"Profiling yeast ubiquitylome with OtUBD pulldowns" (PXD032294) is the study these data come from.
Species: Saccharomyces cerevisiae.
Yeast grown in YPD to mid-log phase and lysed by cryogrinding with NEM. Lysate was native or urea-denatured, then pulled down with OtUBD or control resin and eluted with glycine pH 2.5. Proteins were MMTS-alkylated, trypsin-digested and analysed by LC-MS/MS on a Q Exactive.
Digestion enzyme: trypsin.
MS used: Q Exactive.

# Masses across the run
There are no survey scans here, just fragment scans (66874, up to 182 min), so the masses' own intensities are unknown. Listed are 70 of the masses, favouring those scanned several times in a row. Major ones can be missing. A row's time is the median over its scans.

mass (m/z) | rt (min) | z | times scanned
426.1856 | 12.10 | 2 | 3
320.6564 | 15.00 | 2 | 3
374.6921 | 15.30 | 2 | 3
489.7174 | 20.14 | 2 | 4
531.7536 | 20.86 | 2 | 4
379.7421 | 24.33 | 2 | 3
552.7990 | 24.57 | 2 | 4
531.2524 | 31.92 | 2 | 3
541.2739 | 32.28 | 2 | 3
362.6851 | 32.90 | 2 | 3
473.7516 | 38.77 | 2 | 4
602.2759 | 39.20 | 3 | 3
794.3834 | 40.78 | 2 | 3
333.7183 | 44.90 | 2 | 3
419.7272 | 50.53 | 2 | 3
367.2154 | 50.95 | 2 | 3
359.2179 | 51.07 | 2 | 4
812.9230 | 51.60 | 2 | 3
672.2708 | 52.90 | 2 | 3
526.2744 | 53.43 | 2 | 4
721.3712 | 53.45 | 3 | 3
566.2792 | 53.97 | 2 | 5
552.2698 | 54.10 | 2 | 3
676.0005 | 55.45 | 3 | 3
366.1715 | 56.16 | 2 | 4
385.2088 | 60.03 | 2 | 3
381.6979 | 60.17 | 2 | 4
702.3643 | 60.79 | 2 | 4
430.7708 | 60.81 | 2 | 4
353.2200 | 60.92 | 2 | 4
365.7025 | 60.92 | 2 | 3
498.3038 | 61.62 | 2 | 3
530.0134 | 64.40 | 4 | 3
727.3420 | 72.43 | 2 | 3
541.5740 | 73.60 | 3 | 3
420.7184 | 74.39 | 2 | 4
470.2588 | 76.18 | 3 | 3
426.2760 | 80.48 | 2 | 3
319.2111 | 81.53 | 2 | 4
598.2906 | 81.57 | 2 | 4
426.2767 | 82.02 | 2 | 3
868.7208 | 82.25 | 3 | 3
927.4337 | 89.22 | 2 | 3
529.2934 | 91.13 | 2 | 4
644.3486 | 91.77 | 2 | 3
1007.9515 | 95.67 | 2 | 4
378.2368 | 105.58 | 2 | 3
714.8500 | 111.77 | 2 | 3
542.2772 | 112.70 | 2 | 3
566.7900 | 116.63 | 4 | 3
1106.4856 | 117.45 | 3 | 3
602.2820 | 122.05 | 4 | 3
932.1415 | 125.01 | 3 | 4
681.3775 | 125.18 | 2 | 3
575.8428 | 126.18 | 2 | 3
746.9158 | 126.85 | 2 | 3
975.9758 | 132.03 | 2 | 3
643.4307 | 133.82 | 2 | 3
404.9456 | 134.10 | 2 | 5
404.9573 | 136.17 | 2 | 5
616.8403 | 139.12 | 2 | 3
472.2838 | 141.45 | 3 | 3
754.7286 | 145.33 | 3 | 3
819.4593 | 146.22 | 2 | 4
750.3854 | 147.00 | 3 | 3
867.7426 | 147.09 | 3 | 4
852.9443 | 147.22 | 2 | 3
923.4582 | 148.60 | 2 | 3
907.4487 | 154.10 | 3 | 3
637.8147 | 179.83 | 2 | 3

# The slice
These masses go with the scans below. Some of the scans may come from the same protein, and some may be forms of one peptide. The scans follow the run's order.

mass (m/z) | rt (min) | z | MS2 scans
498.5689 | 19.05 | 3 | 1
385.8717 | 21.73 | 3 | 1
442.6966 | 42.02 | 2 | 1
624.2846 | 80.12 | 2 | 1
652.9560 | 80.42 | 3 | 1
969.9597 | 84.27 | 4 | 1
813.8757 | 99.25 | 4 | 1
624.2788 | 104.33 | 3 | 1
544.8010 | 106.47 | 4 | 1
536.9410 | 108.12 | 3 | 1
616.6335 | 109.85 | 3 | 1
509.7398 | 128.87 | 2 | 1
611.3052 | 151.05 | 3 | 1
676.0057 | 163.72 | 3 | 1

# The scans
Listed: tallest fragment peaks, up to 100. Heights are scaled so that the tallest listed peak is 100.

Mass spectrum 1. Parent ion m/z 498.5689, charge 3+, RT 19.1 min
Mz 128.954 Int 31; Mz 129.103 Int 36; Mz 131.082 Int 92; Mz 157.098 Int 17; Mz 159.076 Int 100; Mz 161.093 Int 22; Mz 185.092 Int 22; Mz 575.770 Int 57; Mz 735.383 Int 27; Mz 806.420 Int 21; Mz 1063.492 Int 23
Assignments:
161.093,y3^2+
1063.492,y11
575.770,y12^2+
159.076,b2
129.103,y1-H2O
131.082,a2
157.098,internal SP-CO
185.092,internal SP
Proposed sequence: SASPSAATSSHTSSSK isolated at M+1 (confidence 0.90)
Protein: Protein ECM30 (ECM30, Q06673)

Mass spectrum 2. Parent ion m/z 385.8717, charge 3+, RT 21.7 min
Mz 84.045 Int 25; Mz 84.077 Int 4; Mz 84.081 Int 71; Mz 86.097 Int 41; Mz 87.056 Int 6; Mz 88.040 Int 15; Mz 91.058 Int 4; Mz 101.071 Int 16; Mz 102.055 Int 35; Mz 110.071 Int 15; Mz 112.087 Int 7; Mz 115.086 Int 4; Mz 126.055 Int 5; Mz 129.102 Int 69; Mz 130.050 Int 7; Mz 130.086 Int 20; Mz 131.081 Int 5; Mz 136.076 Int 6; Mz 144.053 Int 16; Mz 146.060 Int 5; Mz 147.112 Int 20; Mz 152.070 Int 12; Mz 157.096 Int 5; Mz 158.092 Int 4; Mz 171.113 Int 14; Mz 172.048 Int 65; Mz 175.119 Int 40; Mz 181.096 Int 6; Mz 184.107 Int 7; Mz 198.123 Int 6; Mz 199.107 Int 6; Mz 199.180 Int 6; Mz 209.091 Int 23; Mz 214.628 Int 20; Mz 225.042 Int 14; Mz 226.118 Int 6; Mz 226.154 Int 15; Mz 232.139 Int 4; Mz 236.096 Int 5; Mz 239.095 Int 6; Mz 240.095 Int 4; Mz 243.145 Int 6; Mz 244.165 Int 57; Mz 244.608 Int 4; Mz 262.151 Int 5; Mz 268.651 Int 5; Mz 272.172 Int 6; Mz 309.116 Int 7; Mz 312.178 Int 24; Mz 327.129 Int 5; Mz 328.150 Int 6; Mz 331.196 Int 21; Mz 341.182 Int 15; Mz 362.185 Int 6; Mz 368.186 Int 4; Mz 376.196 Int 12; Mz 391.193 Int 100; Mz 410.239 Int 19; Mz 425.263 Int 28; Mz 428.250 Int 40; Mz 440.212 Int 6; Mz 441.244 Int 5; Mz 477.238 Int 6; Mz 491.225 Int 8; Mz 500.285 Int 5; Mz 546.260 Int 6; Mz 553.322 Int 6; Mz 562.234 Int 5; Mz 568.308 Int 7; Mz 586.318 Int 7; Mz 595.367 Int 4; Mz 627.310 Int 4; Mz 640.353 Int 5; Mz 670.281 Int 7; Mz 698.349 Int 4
Assignments:
147.112,y1
244.165,y2
331.196,y3
428.250,y4
214.628,y4^2+
586.318,y6
243.145,b2
441.244,b4
627.310,b6
129.102,y1-H2O
130.086,y1-NH3
226.154,y2-H2O
157.096,y3-H2O^2+
410.239,y4-H2O
568.308,y6-H2O
226.118,b2-NH3
87.056,a1
328.150,internal PTE
84.045,immonium E-H2O
84.081,immonium K-NH3
102.055,immonium E
Proposed sequence: NKPTEGTPSPK (confidence 0.99)
Protein: DNA ligase 1 (CDC9, P04819)

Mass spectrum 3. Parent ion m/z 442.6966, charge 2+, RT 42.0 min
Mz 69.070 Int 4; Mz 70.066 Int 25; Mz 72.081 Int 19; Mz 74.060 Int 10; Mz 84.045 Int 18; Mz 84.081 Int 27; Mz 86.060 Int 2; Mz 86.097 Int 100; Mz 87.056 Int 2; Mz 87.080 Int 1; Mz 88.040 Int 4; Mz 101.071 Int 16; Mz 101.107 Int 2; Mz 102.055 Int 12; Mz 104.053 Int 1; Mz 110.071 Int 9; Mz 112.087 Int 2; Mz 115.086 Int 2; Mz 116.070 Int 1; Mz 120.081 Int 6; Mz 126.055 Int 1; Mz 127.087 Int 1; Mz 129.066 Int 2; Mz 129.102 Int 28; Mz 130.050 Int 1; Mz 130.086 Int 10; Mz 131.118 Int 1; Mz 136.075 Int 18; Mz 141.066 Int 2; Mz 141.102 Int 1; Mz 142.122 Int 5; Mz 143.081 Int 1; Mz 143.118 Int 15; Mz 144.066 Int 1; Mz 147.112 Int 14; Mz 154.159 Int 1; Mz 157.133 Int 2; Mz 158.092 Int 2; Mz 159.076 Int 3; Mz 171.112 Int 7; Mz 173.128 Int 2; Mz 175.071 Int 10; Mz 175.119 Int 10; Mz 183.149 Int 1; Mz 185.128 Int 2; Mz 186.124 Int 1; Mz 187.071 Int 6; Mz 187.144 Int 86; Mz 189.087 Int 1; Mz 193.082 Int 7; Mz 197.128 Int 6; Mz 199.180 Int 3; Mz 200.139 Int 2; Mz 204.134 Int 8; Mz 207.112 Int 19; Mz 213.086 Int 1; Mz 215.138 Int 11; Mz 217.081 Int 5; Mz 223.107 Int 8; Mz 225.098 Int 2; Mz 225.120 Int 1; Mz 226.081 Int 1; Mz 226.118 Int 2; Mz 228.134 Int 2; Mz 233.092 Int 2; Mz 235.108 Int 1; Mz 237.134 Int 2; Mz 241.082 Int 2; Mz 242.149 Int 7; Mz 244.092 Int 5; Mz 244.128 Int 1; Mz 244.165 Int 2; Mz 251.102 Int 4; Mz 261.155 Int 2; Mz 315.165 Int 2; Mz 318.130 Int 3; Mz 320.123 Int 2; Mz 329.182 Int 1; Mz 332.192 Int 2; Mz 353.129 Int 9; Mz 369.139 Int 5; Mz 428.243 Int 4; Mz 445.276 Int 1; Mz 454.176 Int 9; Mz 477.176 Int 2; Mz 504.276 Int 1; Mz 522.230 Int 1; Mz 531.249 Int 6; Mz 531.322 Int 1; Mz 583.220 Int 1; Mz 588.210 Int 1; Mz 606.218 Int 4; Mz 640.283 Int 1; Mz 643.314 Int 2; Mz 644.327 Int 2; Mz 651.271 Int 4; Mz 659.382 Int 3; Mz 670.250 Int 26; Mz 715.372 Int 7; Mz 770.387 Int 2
Assignments:
147.112,y1
204.134,y2
353.129,y3
454.176,y4
583.220,y5
670.250,y6
215.138,b2
129.102,y1-H2O
130.086,y1-NH3
186.124,y2-H2O
197.128,b2-H2O
74.060,a1
187.144,a2
189.087,internal SE-CO
217.081,internal SE
318.130,internal SET
84.045,immonium E-H2O
84.081,immonium K-NH3
86.097,immonium L/I
101.107,immonium K
102.055,immonium E
Proposed sequence: TISETC[+45.9877]GK (confidence 0.99)
Protein: DNA ligase 1 (CDC9, P04819)

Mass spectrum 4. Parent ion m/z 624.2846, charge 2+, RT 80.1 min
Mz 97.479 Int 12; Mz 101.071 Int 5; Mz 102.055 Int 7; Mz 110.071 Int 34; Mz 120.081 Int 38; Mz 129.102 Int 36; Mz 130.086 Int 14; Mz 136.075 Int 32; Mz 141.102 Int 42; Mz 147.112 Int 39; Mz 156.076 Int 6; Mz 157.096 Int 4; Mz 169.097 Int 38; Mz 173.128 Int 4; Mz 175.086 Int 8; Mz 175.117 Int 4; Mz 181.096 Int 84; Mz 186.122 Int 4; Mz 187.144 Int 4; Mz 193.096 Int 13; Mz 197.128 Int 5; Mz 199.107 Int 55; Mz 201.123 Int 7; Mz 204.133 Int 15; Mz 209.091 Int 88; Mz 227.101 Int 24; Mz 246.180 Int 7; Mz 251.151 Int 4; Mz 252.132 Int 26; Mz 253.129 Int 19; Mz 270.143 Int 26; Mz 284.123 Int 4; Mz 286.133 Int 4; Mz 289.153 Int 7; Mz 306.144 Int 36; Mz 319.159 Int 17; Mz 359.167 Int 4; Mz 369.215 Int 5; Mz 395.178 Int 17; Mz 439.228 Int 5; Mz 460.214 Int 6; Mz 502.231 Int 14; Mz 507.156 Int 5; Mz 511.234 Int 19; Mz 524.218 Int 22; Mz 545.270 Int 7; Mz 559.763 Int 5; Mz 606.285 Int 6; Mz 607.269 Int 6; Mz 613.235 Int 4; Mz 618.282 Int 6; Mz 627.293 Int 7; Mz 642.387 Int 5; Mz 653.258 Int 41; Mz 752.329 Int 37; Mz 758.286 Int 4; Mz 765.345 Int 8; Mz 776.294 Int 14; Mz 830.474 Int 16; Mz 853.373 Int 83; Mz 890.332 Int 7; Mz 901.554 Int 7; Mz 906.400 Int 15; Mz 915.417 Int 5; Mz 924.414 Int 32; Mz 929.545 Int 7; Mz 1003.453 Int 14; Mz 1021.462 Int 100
Assignments:
147.112,y1
246.180,y2
395.178,y3
524.218,y4
653.258,y5
752.329,y6
853.373,y7
924.414,y8
1021.462,y9
511.234,y9^2+
559.763,y10^2+
227.101,b2
129.102,y1-H2O
130.086,y1-NH3
906.400,y8-H2O
1003.453,y9-H2O
502.231,y9-H2O^2+
209.091,b2-H2O
306.144,b3-H2O
102.055,a1
199.107,a2
141.102,internal PA-CO
169.097,internal PA
173.128,internal TV-CO
201.123,internal TV
252.132,internal PAT-H2O
270.143,internal PAT
369.215,internal PATV
507.156,internal VEEC[+45.9877]
627.293,internal PATVEE
Proposed sequence: EPPATVEEC[+45.9877]VK (confidence 0.99)
Protein: Proteasome subunit alpha type-4 (PRE6, P40303)

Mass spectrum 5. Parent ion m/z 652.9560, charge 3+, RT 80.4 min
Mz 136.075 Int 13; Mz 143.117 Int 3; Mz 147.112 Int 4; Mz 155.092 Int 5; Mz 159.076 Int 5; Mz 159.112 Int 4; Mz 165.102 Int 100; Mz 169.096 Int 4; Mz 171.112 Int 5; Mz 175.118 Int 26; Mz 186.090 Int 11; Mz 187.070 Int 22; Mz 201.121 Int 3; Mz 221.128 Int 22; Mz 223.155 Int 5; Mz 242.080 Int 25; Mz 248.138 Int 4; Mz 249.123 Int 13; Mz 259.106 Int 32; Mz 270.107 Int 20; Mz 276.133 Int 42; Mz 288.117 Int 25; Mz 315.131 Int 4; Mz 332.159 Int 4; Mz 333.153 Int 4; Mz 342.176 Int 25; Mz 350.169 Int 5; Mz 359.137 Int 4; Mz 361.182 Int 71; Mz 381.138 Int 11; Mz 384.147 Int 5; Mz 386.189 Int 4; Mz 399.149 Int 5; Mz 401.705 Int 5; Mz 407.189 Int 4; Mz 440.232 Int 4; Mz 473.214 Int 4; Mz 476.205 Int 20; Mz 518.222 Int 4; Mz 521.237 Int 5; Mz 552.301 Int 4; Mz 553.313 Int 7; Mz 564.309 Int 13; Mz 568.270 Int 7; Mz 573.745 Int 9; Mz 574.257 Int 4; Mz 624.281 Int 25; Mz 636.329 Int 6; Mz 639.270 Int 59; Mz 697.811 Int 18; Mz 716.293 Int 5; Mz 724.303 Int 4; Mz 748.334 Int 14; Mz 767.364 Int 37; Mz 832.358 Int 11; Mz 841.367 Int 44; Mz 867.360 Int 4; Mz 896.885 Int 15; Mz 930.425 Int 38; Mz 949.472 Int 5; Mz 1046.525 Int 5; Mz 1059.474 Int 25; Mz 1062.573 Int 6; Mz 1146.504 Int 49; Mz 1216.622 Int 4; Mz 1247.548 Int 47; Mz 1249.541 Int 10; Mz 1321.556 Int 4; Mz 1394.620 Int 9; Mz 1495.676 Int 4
Assignments:
175.118,y1
361.182,y3
476.205,y4
639.270,y5
767.364,y6
930.425,y7
1059.474,y8
1146.504,y9
1247.548,y10
624.281,y10^2+
1394.620,y11
697.811,y11^2+
1495.676,y12
748.334,y12^2+
841.367,y14^2+
276.133,b2
333.153,b3
521.237,y8-H2O^2+
832.358,y14-H2O^2+
896.885,y15-NH3^2+
259.106,b2-NH3
248.138,a2
159.076,internal GE-CO
187.070,internal GE
221.128,internal TF-CO
249.123,internal TF
270.107,internal GET-H2O
288.117,internal GET
315.131,internal QGE
332.159,internal TFT-H2O
350.169,internal TFT
407.189,internal KYD
136.075,immonium Y
Proposed sequence: FQGETFTSEYKYDGER (confidence 0.99)
Protein: DNA ligase 1 (CDC9, P04819)

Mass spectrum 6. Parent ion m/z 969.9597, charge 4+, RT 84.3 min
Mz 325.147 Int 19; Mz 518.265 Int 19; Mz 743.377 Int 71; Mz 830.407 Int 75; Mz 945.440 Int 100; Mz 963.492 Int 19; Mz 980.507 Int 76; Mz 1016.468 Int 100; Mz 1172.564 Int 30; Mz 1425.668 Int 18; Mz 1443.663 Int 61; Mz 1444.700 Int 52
Assignments:
518.265,y4
743.377,y6
830.407,y7
945.440,y8
1016.468,y9
1172.564,y11
1443.663,y14
980.507,b10
1425.668,y14-H2O
963.492,b10-NH3
Proposed sequence: QTAVTHTVAAPSSM[+15.9949]GSNFSSIPSSAPSSGVADSPQQSQR isolated at M+1 (confidence 0.55)
Protein: DNA ligase 1 (CDC9, P04819), if the peptide is right

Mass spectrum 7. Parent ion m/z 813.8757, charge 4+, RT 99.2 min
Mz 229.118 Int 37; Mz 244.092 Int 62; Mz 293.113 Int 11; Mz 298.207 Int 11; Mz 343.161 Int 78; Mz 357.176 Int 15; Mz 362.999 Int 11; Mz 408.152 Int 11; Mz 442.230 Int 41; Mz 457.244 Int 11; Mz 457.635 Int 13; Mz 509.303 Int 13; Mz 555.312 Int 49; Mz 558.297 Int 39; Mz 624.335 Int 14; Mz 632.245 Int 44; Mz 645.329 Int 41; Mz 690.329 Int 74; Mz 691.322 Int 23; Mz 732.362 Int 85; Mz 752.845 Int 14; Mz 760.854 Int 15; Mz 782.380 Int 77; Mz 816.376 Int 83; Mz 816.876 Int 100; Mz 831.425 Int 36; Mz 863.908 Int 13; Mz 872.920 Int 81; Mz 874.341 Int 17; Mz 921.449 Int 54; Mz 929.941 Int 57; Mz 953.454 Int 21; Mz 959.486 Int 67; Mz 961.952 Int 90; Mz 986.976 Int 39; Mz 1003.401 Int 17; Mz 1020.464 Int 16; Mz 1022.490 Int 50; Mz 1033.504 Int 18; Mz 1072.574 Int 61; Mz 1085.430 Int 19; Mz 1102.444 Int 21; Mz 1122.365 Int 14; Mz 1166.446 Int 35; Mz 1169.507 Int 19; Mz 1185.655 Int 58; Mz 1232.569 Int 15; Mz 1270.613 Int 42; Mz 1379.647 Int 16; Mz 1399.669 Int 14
Assignments:
408.152,y3
632.245,y5
874.341,y7
1003.401,y8
1166.446,y9
816.376,b15^2+
872.920,b16^2+
986.976,b18^2+
244.092,y2-NH3
624.335,b5-H2O
863.908,b16-H2O^2+
357.176,internal DQI
816.876,b15^2+ iso1
Proposed sequence: IREDKGVEDATSSDQIVELYENQSHM[+15.9949]QN isolated at M+1 (confidence 0.90)
Protein: DNA ligase 1 (CDC9, P04819)

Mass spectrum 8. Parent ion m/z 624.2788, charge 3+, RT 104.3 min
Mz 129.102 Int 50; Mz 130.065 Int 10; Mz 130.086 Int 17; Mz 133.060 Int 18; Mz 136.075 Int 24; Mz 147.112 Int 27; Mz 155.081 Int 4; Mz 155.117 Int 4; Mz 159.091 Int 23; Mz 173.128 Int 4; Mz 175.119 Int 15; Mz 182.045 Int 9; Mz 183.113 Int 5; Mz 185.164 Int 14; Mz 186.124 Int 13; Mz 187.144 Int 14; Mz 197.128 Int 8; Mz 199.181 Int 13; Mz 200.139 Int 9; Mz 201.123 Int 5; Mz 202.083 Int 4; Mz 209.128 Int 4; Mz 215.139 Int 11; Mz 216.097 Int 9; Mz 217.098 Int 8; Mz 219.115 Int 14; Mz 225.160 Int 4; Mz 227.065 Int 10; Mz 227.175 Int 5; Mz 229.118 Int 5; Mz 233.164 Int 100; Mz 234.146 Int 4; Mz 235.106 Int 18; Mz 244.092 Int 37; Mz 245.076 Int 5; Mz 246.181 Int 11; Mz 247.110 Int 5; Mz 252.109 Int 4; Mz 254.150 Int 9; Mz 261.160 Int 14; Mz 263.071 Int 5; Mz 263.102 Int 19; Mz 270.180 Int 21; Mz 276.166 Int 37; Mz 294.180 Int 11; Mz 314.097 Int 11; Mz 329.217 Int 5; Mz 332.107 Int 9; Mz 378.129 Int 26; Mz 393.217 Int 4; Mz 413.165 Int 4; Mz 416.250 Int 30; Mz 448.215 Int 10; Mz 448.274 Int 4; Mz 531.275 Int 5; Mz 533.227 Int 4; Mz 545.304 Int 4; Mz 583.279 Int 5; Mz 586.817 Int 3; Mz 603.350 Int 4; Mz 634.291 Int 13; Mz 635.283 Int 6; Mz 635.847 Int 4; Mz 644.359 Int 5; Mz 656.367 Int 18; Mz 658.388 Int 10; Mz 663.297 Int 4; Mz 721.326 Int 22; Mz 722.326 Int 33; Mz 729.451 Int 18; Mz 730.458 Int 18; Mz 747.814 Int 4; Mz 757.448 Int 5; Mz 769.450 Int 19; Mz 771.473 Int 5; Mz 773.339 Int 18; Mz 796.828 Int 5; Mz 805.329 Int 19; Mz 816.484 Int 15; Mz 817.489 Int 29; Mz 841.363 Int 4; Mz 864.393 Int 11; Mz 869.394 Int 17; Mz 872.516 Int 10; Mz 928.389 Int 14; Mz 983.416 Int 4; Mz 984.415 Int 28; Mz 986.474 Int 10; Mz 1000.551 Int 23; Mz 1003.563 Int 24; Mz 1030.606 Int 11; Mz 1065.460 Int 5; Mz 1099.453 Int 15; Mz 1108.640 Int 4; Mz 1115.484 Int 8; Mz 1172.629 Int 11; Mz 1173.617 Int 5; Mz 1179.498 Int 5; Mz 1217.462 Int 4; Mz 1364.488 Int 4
Assignments:
147.112,y1
246.181,y2
393.217,y3
841.363,y7
928.389,y8
1065.460,y9
533.227,y9^2+
1179.498,y10
747.814,y13^2+
805.329,y14^2+
261.160,b2
129.102,y1-H2O
130.086,y1-NH3
329.217,y3-CH4SO
864.393,y8-CH4SO
773.339,y14-CH4SO^2+
796.828,y14-NH3^2+
233.164,a2
Proposed sequence: FLDESVNHSC[+45.9877]EGLM[+15.9949]VK isolated at M+1 (confidence 0.98)
Protein: DNA ligase 1 (CDC9, P04819)

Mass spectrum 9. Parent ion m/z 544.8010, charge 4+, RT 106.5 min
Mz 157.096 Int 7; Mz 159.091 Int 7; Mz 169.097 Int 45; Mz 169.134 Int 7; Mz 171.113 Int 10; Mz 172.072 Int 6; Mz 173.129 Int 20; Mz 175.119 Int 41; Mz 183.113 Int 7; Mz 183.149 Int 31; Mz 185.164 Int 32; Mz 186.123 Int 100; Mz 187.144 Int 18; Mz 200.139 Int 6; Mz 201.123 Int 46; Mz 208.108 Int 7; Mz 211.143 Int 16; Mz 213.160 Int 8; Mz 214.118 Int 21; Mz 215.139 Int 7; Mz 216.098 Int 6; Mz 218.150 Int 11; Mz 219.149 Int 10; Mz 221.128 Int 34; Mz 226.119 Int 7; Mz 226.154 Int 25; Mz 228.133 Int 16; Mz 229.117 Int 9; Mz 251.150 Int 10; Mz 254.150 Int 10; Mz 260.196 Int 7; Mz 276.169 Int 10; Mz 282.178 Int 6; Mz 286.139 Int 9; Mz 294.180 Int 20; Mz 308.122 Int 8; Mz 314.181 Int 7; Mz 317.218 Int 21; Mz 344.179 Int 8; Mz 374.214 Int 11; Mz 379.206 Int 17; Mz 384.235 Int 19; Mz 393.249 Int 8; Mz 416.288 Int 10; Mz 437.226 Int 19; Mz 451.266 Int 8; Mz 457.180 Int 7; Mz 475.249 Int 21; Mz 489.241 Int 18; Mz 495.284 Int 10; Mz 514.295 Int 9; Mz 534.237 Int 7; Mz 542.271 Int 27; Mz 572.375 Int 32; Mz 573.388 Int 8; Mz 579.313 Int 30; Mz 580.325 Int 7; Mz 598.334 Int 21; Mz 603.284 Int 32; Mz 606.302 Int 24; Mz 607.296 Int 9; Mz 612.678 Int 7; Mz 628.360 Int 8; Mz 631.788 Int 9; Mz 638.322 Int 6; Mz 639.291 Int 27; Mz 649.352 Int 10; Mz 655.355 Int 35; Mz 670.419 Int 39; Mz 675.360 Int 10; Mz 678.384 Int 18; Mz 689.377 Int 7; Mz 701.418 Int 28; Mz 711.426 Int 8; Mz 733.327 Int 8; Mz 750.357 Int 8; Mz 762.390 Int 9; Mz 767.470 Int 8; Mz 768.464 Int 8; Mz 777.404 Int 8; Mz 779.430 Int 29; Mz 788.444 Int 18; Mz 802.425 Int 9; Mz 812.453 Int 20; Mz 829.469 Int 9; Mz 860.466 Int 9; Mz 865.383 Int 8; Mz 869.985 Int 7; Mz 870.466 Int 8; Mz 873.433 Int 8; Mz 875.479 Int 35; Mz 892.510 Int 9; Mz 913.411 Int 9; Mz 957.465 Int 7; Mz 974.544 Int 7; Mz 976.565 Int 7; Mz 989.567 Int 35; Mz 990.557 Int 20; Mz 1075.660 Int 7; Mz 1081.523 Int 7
Assignments:
294.180,y2
393.249,y3
579.313,y5
678.384,y6
779.430,y7
892.510,y8
989.567,y9
495.284,y9^2+
214.118,b2
276.169,y2-H2O
762.390,y7-NH3
875.479,y8-NH3
860.466,y15-H2O^2+
186.123,a2
314.181,a3
286.139,internal VGE
Proposed sequence: NVQPTM[+15.9949]FKPKPLTVGEVFK (confidence 0.90)
Protein: DNA ligase 1 (CDC9, P04819)

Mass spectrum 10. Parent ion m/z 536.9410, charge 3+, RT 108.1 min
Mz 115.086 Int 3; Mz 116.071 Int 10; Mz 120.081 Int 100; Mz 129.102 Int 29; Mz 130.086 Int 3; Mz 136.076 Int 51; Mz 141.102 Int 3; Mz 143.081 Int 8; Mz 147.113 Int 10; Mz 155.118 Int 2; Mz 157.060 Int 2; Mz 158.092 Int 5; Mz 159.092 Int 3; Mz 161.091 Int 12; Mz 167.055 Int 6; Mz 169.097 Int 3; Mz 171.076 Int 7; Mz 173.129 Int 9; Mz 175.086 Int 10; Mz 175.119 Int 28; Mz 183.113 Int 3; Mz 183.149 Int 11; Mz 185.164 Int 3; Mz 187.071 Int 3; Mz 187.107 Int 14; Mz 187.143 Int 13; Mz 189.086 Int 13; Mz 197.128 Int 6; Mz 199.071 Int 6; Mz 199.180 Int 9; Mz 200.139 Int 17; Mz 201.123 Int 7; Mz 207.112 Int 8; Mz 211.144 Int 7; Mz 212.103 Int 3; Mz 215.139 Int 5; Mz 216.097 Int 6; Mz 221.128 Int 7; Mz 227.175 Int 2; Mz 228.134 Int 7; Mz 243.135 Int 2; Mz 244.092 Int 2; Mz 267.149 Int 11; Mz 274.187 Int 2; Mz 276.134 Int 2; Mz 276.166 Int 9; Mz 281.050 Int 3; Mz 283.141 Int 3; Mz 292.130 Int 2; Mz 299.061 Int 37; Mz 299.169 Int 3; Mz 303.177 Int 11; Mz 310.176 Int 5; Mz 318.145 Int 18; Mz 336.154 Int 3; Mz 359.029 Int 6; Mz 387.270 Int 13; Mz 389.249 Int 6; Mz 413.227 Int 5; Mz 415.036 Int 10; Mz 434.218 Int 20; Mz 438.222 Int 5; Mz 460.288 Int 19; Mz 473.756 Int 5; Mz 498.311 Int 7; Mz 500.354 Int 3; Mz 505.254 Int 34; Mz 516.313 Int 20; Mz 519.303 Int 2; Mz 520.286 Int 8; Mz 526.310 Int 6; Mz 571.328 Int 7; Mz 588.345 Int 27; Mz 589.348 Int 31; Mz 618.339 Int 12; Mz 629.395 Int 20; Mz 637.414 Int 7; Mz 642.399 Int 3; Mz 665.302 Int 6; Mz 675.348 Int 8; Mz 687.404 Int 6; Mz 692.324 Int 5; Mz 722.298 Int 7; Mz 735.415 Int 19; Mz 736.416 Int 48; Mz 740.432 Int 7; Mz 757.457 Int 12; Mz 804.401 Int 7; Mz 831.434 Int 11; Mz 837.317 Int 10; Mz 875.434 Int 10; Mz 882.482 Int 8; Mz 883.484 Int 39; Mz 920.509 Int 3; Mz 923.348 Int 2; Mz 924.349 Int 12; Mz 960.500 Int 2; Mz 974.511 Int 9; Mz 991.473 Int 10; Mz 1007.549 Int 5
Assignments:
175.119,y1
303.177,y3
434.218,y4
505.254,y5
618.339,y6
804.401,y8
692.324,b6
991.473,b9
158.092,y1-NH3
136.076,immonium Y
Proposed sequence: YKDIGDLGEIAMGAR (confidence 0.98)
Protein: DNA ligase 1 (CDC9, P04819)

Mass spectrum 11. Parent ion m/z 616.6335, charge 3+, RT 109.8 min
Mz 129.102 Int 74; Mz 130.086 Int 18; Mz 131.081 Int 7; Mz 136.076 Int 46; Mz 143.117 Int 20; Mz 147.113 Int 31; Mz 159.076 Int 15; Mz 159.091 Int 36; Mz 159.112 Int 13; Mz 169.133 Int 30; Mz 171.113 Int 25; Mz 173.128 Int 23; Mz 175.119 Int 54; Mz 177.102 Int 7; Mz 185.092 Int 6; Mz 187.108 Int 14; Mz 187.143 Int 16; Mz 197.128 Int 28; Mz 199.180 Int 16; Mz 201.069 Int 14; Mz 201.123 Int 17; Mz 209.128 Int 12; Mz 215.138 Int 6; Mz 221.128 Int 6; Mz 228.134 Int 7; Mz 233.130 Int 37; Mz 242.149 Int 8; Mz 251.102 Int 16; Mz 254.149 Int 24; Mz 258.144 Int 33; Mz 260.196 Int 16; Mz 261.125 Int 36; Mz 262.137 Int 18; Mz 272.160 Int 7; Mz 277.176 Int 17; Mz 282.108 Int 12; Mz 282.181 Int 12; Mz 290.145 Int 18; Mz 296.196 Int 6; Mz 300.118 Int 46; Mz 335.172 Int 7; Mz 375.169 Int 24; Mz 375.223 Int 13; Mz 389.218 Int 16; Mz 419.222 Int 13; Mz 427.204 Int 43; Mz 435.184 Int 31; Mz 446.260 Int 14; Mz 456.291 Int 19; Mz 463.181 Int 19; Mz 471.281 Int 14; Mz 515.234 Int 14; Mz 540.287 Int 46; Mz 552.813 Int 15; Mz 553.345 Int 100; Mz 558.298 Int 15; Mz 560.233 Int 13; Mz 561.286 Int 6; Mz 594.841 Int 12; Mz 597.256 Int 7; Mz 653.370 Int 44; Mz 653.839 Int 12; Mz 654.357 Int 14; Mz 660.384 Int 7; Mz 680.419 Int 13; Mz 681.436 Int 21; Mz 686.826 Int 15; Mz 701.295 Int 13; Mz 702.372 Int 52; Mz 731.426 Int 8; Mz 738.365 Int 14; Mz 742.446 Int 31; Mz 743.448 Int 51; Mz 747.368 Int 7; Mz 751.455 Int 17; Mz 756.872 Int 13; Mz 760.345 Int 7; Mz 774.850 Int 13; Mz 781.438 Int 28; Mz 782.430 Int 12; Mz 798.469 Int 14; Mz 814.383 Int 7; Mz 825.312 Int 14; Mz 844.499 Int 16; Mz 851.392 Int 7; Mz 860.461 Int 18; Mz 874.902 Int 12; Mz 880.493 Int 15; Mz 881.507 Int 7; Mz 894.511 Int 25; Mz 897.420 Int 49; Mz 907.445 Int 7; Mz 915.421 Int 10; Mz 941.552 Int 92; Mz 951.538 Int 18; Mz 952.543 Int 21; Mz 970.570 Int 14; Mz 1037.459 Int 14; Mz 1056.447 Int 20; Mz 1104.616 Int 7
Assignments:
175.119,y1
290.145,y2
427.204,y3
540.287,y4
653.370,y5
894.511,y7
686.826,y11^2+
171.113,b2
272.160,b3
262.137,y4-NH3^2+
254.149,b3-H2O
143.117,a2
Proposed sequence: IGTGFSDEM[+15.9949]LQLLHDR (confidence 0.90)
Protein: DNA ligase 1 (CDC9, P04819)
Likely co-fragmented peptide: GGQYHGTLTFPSDYPYKPPAIR [z=4] - y4 456.291, y5 553.345, y6 681.436, b7 701.295, b8 814.383, y7 844.499, y8 941.552, y9 1104.616

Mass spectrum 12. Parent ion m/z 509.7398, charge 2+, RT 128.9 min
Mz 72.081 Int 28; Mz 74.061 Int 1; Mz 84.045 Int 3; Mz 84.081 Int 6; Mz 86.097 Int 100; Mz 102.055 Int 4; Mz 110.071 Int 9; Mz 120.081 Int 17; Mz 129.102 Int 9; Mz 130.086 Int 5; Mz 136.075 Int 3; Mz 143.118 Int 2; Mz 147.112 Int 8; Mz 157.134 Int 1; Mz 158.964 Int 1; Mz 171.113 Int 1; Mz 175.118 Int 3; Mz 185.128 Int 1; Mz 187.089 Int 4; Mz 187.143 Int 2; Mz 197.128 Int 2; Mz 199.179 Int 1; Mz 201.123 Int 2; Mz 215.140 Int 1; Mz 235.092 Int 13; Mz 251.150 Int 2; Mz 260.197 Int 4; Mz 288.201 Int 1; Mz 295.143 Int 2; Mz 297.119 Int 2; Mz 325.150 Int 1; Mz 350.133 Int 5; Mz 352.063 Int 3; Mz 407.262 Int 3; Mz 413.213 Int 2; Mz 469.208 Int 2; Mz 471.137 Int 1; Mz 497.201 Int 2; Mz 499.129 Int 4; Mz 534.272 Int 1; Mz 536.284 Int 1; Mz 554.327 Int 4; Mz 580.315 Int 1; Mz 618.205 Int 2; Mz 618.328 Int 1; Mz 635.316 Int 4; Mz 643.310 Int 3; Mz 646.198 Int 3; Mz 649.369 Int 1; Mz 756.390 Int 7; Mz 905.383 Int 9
Assignments:
147.112,y1
260.197,y2
407.262,y3
554.327,y4
756.390,y6
905.383,y7
129.102,y1-H2O
130.086,y1-NH3
235.092,a2
295.143,internal FF
350.133,internal SDF
352.063,internal C[+45.9877]SD
497.201,internal SDFF
499.129,internal C[+45.9877]SDF
84.081,immonium K-NH3
86.097,immonium L/I
120.081,immonium F
Proposed sequence: IC[+45.9877]SDFFIK (confidence 0.99)
Protein: DNA ligase 1 (CDC9, P04819)

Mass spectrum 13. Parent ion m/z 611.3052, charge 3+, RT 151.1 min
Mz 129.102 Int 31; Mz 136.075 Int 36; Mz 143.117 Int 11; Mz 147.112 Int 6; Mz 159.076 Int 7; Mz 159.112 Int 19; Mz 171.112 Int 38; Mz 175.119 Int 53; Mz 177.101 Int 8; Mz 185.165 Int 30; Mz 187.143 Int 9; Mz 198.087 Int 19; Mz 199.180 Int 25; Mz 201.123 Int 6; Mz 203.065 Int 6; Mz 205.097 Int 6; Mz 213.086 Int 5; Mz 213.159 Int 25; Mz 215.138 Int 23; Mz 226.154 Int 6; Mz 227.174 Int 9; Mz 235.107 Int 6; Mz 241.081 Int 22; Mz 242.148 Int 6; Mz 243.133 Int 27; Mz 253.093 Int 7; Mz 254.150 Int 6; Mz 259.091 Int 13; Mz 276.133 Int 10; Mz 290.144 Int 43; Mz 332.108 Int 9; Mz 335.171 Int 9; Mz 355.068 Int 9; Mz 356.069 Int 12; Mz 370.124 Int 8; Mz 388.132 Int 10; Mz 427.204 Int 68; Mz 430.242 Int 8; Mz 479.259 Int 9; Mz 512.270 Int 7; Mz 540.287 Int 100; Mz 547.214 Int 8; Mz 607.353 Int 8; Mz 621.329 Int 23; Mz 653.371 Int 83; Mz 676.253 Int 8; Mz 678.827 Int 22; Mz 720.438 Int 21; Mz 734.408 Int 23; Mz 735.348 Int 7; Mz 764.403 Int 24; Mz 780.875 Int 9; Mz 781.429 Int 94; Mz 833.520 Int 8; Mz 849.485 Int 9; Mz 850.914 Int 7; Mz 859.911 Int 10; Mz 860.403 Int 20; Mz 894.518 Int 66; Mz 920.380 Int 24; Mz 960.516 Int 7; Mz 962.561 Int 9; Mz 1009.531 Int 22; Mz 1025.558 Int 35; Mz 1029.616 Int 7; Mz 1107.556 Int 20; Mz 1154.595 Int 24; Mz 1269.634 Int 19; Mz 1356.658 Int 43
Compared with scan 11, the neutral mass is about 15.98 Da lighter. Recurring here: scan 11's b2, y1, y2, y3, y4, y5 and y7. Shifted by that mass, divided by the ion's charge: scan 11's y11^2+ to 678.827.
Assignments:
175.119,y1
290.144,y2
427.204,y3
540.287,y4
653.371,y5
781.429,y6
894.518,y7
1025.558,y8
1154.595,y9
1269.634,y10
1356.658,y11
678.827,y11^2+
780.875,y13^2+
859.911,y15^2+
171.112,b2
205.097,y3-H2O^2+
764.403,y6-NH3
254.150,b3-H2O
920.380,b9-H2O
143.117,a2
159.076,internal GT
199.180,internal LL-CO
203.065,internal SD
227.174,internal LL
235.107,internal FS
242.148,internal LQ
253.093,internal HD
332.108,internal SDE
479.259,internal LLHD
Proposed sequence: IGTGFSDEMLQLLHDR (confidence 0.99)
Protein: DNA ligase 1 (CDC9, P04819)

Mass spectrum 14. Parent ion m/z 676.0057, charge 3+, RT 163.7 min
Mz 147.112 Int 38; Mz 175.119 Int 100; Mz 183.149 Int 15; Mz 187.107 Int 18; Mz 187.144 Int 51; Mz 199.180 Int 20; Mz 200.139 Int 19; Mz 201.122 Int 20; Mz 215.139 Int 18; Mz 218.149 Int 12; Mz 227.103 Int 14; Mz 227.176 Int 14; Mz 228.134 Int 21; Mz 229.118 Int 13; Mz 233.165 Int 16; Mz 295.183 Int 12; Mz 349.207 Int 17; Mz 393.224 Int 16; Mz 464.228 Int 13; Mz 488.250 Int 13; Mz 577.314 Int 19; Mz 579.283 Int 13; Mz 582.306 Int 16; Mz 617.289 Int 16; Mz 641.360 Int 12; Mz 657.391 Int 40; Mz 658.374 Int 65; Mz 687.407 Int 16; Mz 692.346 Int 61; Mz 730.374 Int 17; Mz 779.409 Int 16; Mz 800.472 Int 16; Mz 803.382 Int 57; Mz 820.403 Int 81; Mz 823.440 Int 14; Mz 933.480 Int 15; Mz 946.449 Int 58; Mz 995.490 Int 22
Assignments:
147.112,y1
349.207,y3
464.228,y4
577.314,y5
692.346,y6
820.403,y7
933.480,y8
617.289,b5
730.374,b6
946.449,b8
803.382,y7-NH3
Proposed sequence: YPEINITDFIQDLDTTK (confidence 0.99)
Protein: DNA ligase 1 (CDC9, P04819)

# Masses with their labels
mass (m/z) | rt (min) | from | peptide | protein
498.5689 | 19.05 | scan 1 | SASPSAATSSHTSSSK isolated at M+1 | ECM30
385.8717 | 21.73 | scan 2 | NKPTEGTPSPK | CDC9
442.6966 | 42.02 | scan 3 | TISETC[+45.9877]GK | CDC9
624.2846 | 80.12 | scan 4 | EPPATVEEC[+45.9877]VK | PRE6
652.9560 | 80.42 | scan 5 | FQGETFTSEYKYDGER | CDC9
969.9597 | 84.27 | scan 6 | QTAVTHTVAAPSSM[+15.9949]GSNFSSIPSSAPSSGVADSPQQSQR isolated at M+1 (uncertain) | CDC9, if the peptide is right
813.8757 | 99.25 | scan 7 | IREDKGVEDATSSDQIVELYENQSHM[+15.9949]QN isolated at M+1 | CDC9
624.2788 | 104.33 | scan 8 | FLDESVNHSC[+45.9877]EGLM[+15.9949]VK isolated at M+1 | CDC9
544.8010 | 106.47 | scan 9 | NVQPTM[+15.9949]FKPKPLTVGEVFK | CDC9
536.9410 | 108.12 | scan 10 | YKDIGDLGEIAMGAR | CDC9
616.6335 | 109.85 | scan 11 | IGTGFSDEM[+15.9949]LQLLHDR | CDC9
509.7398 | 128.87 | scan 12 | IC[+45.9877]SDFFIK | CDC9
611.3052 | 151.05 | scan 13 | IGTGFSDEMLQLLHDR | CDC9
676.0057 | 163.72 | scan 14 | YPEINITDFIQDLDTTK | CDC9

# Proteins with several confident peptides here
- Scans 2, 3, 5, 7, 8, 9, 10, 11, 12, 13 and 14: 10 peptides of DNA ligase 1 (CDC9, P04819). These scans cover residues 50-60, 170-177, 217-224, 233-266, 409-424, 449-465, 561-576, 648-663 and 728-755 of its 755 residues. Scan 6 may belong here too.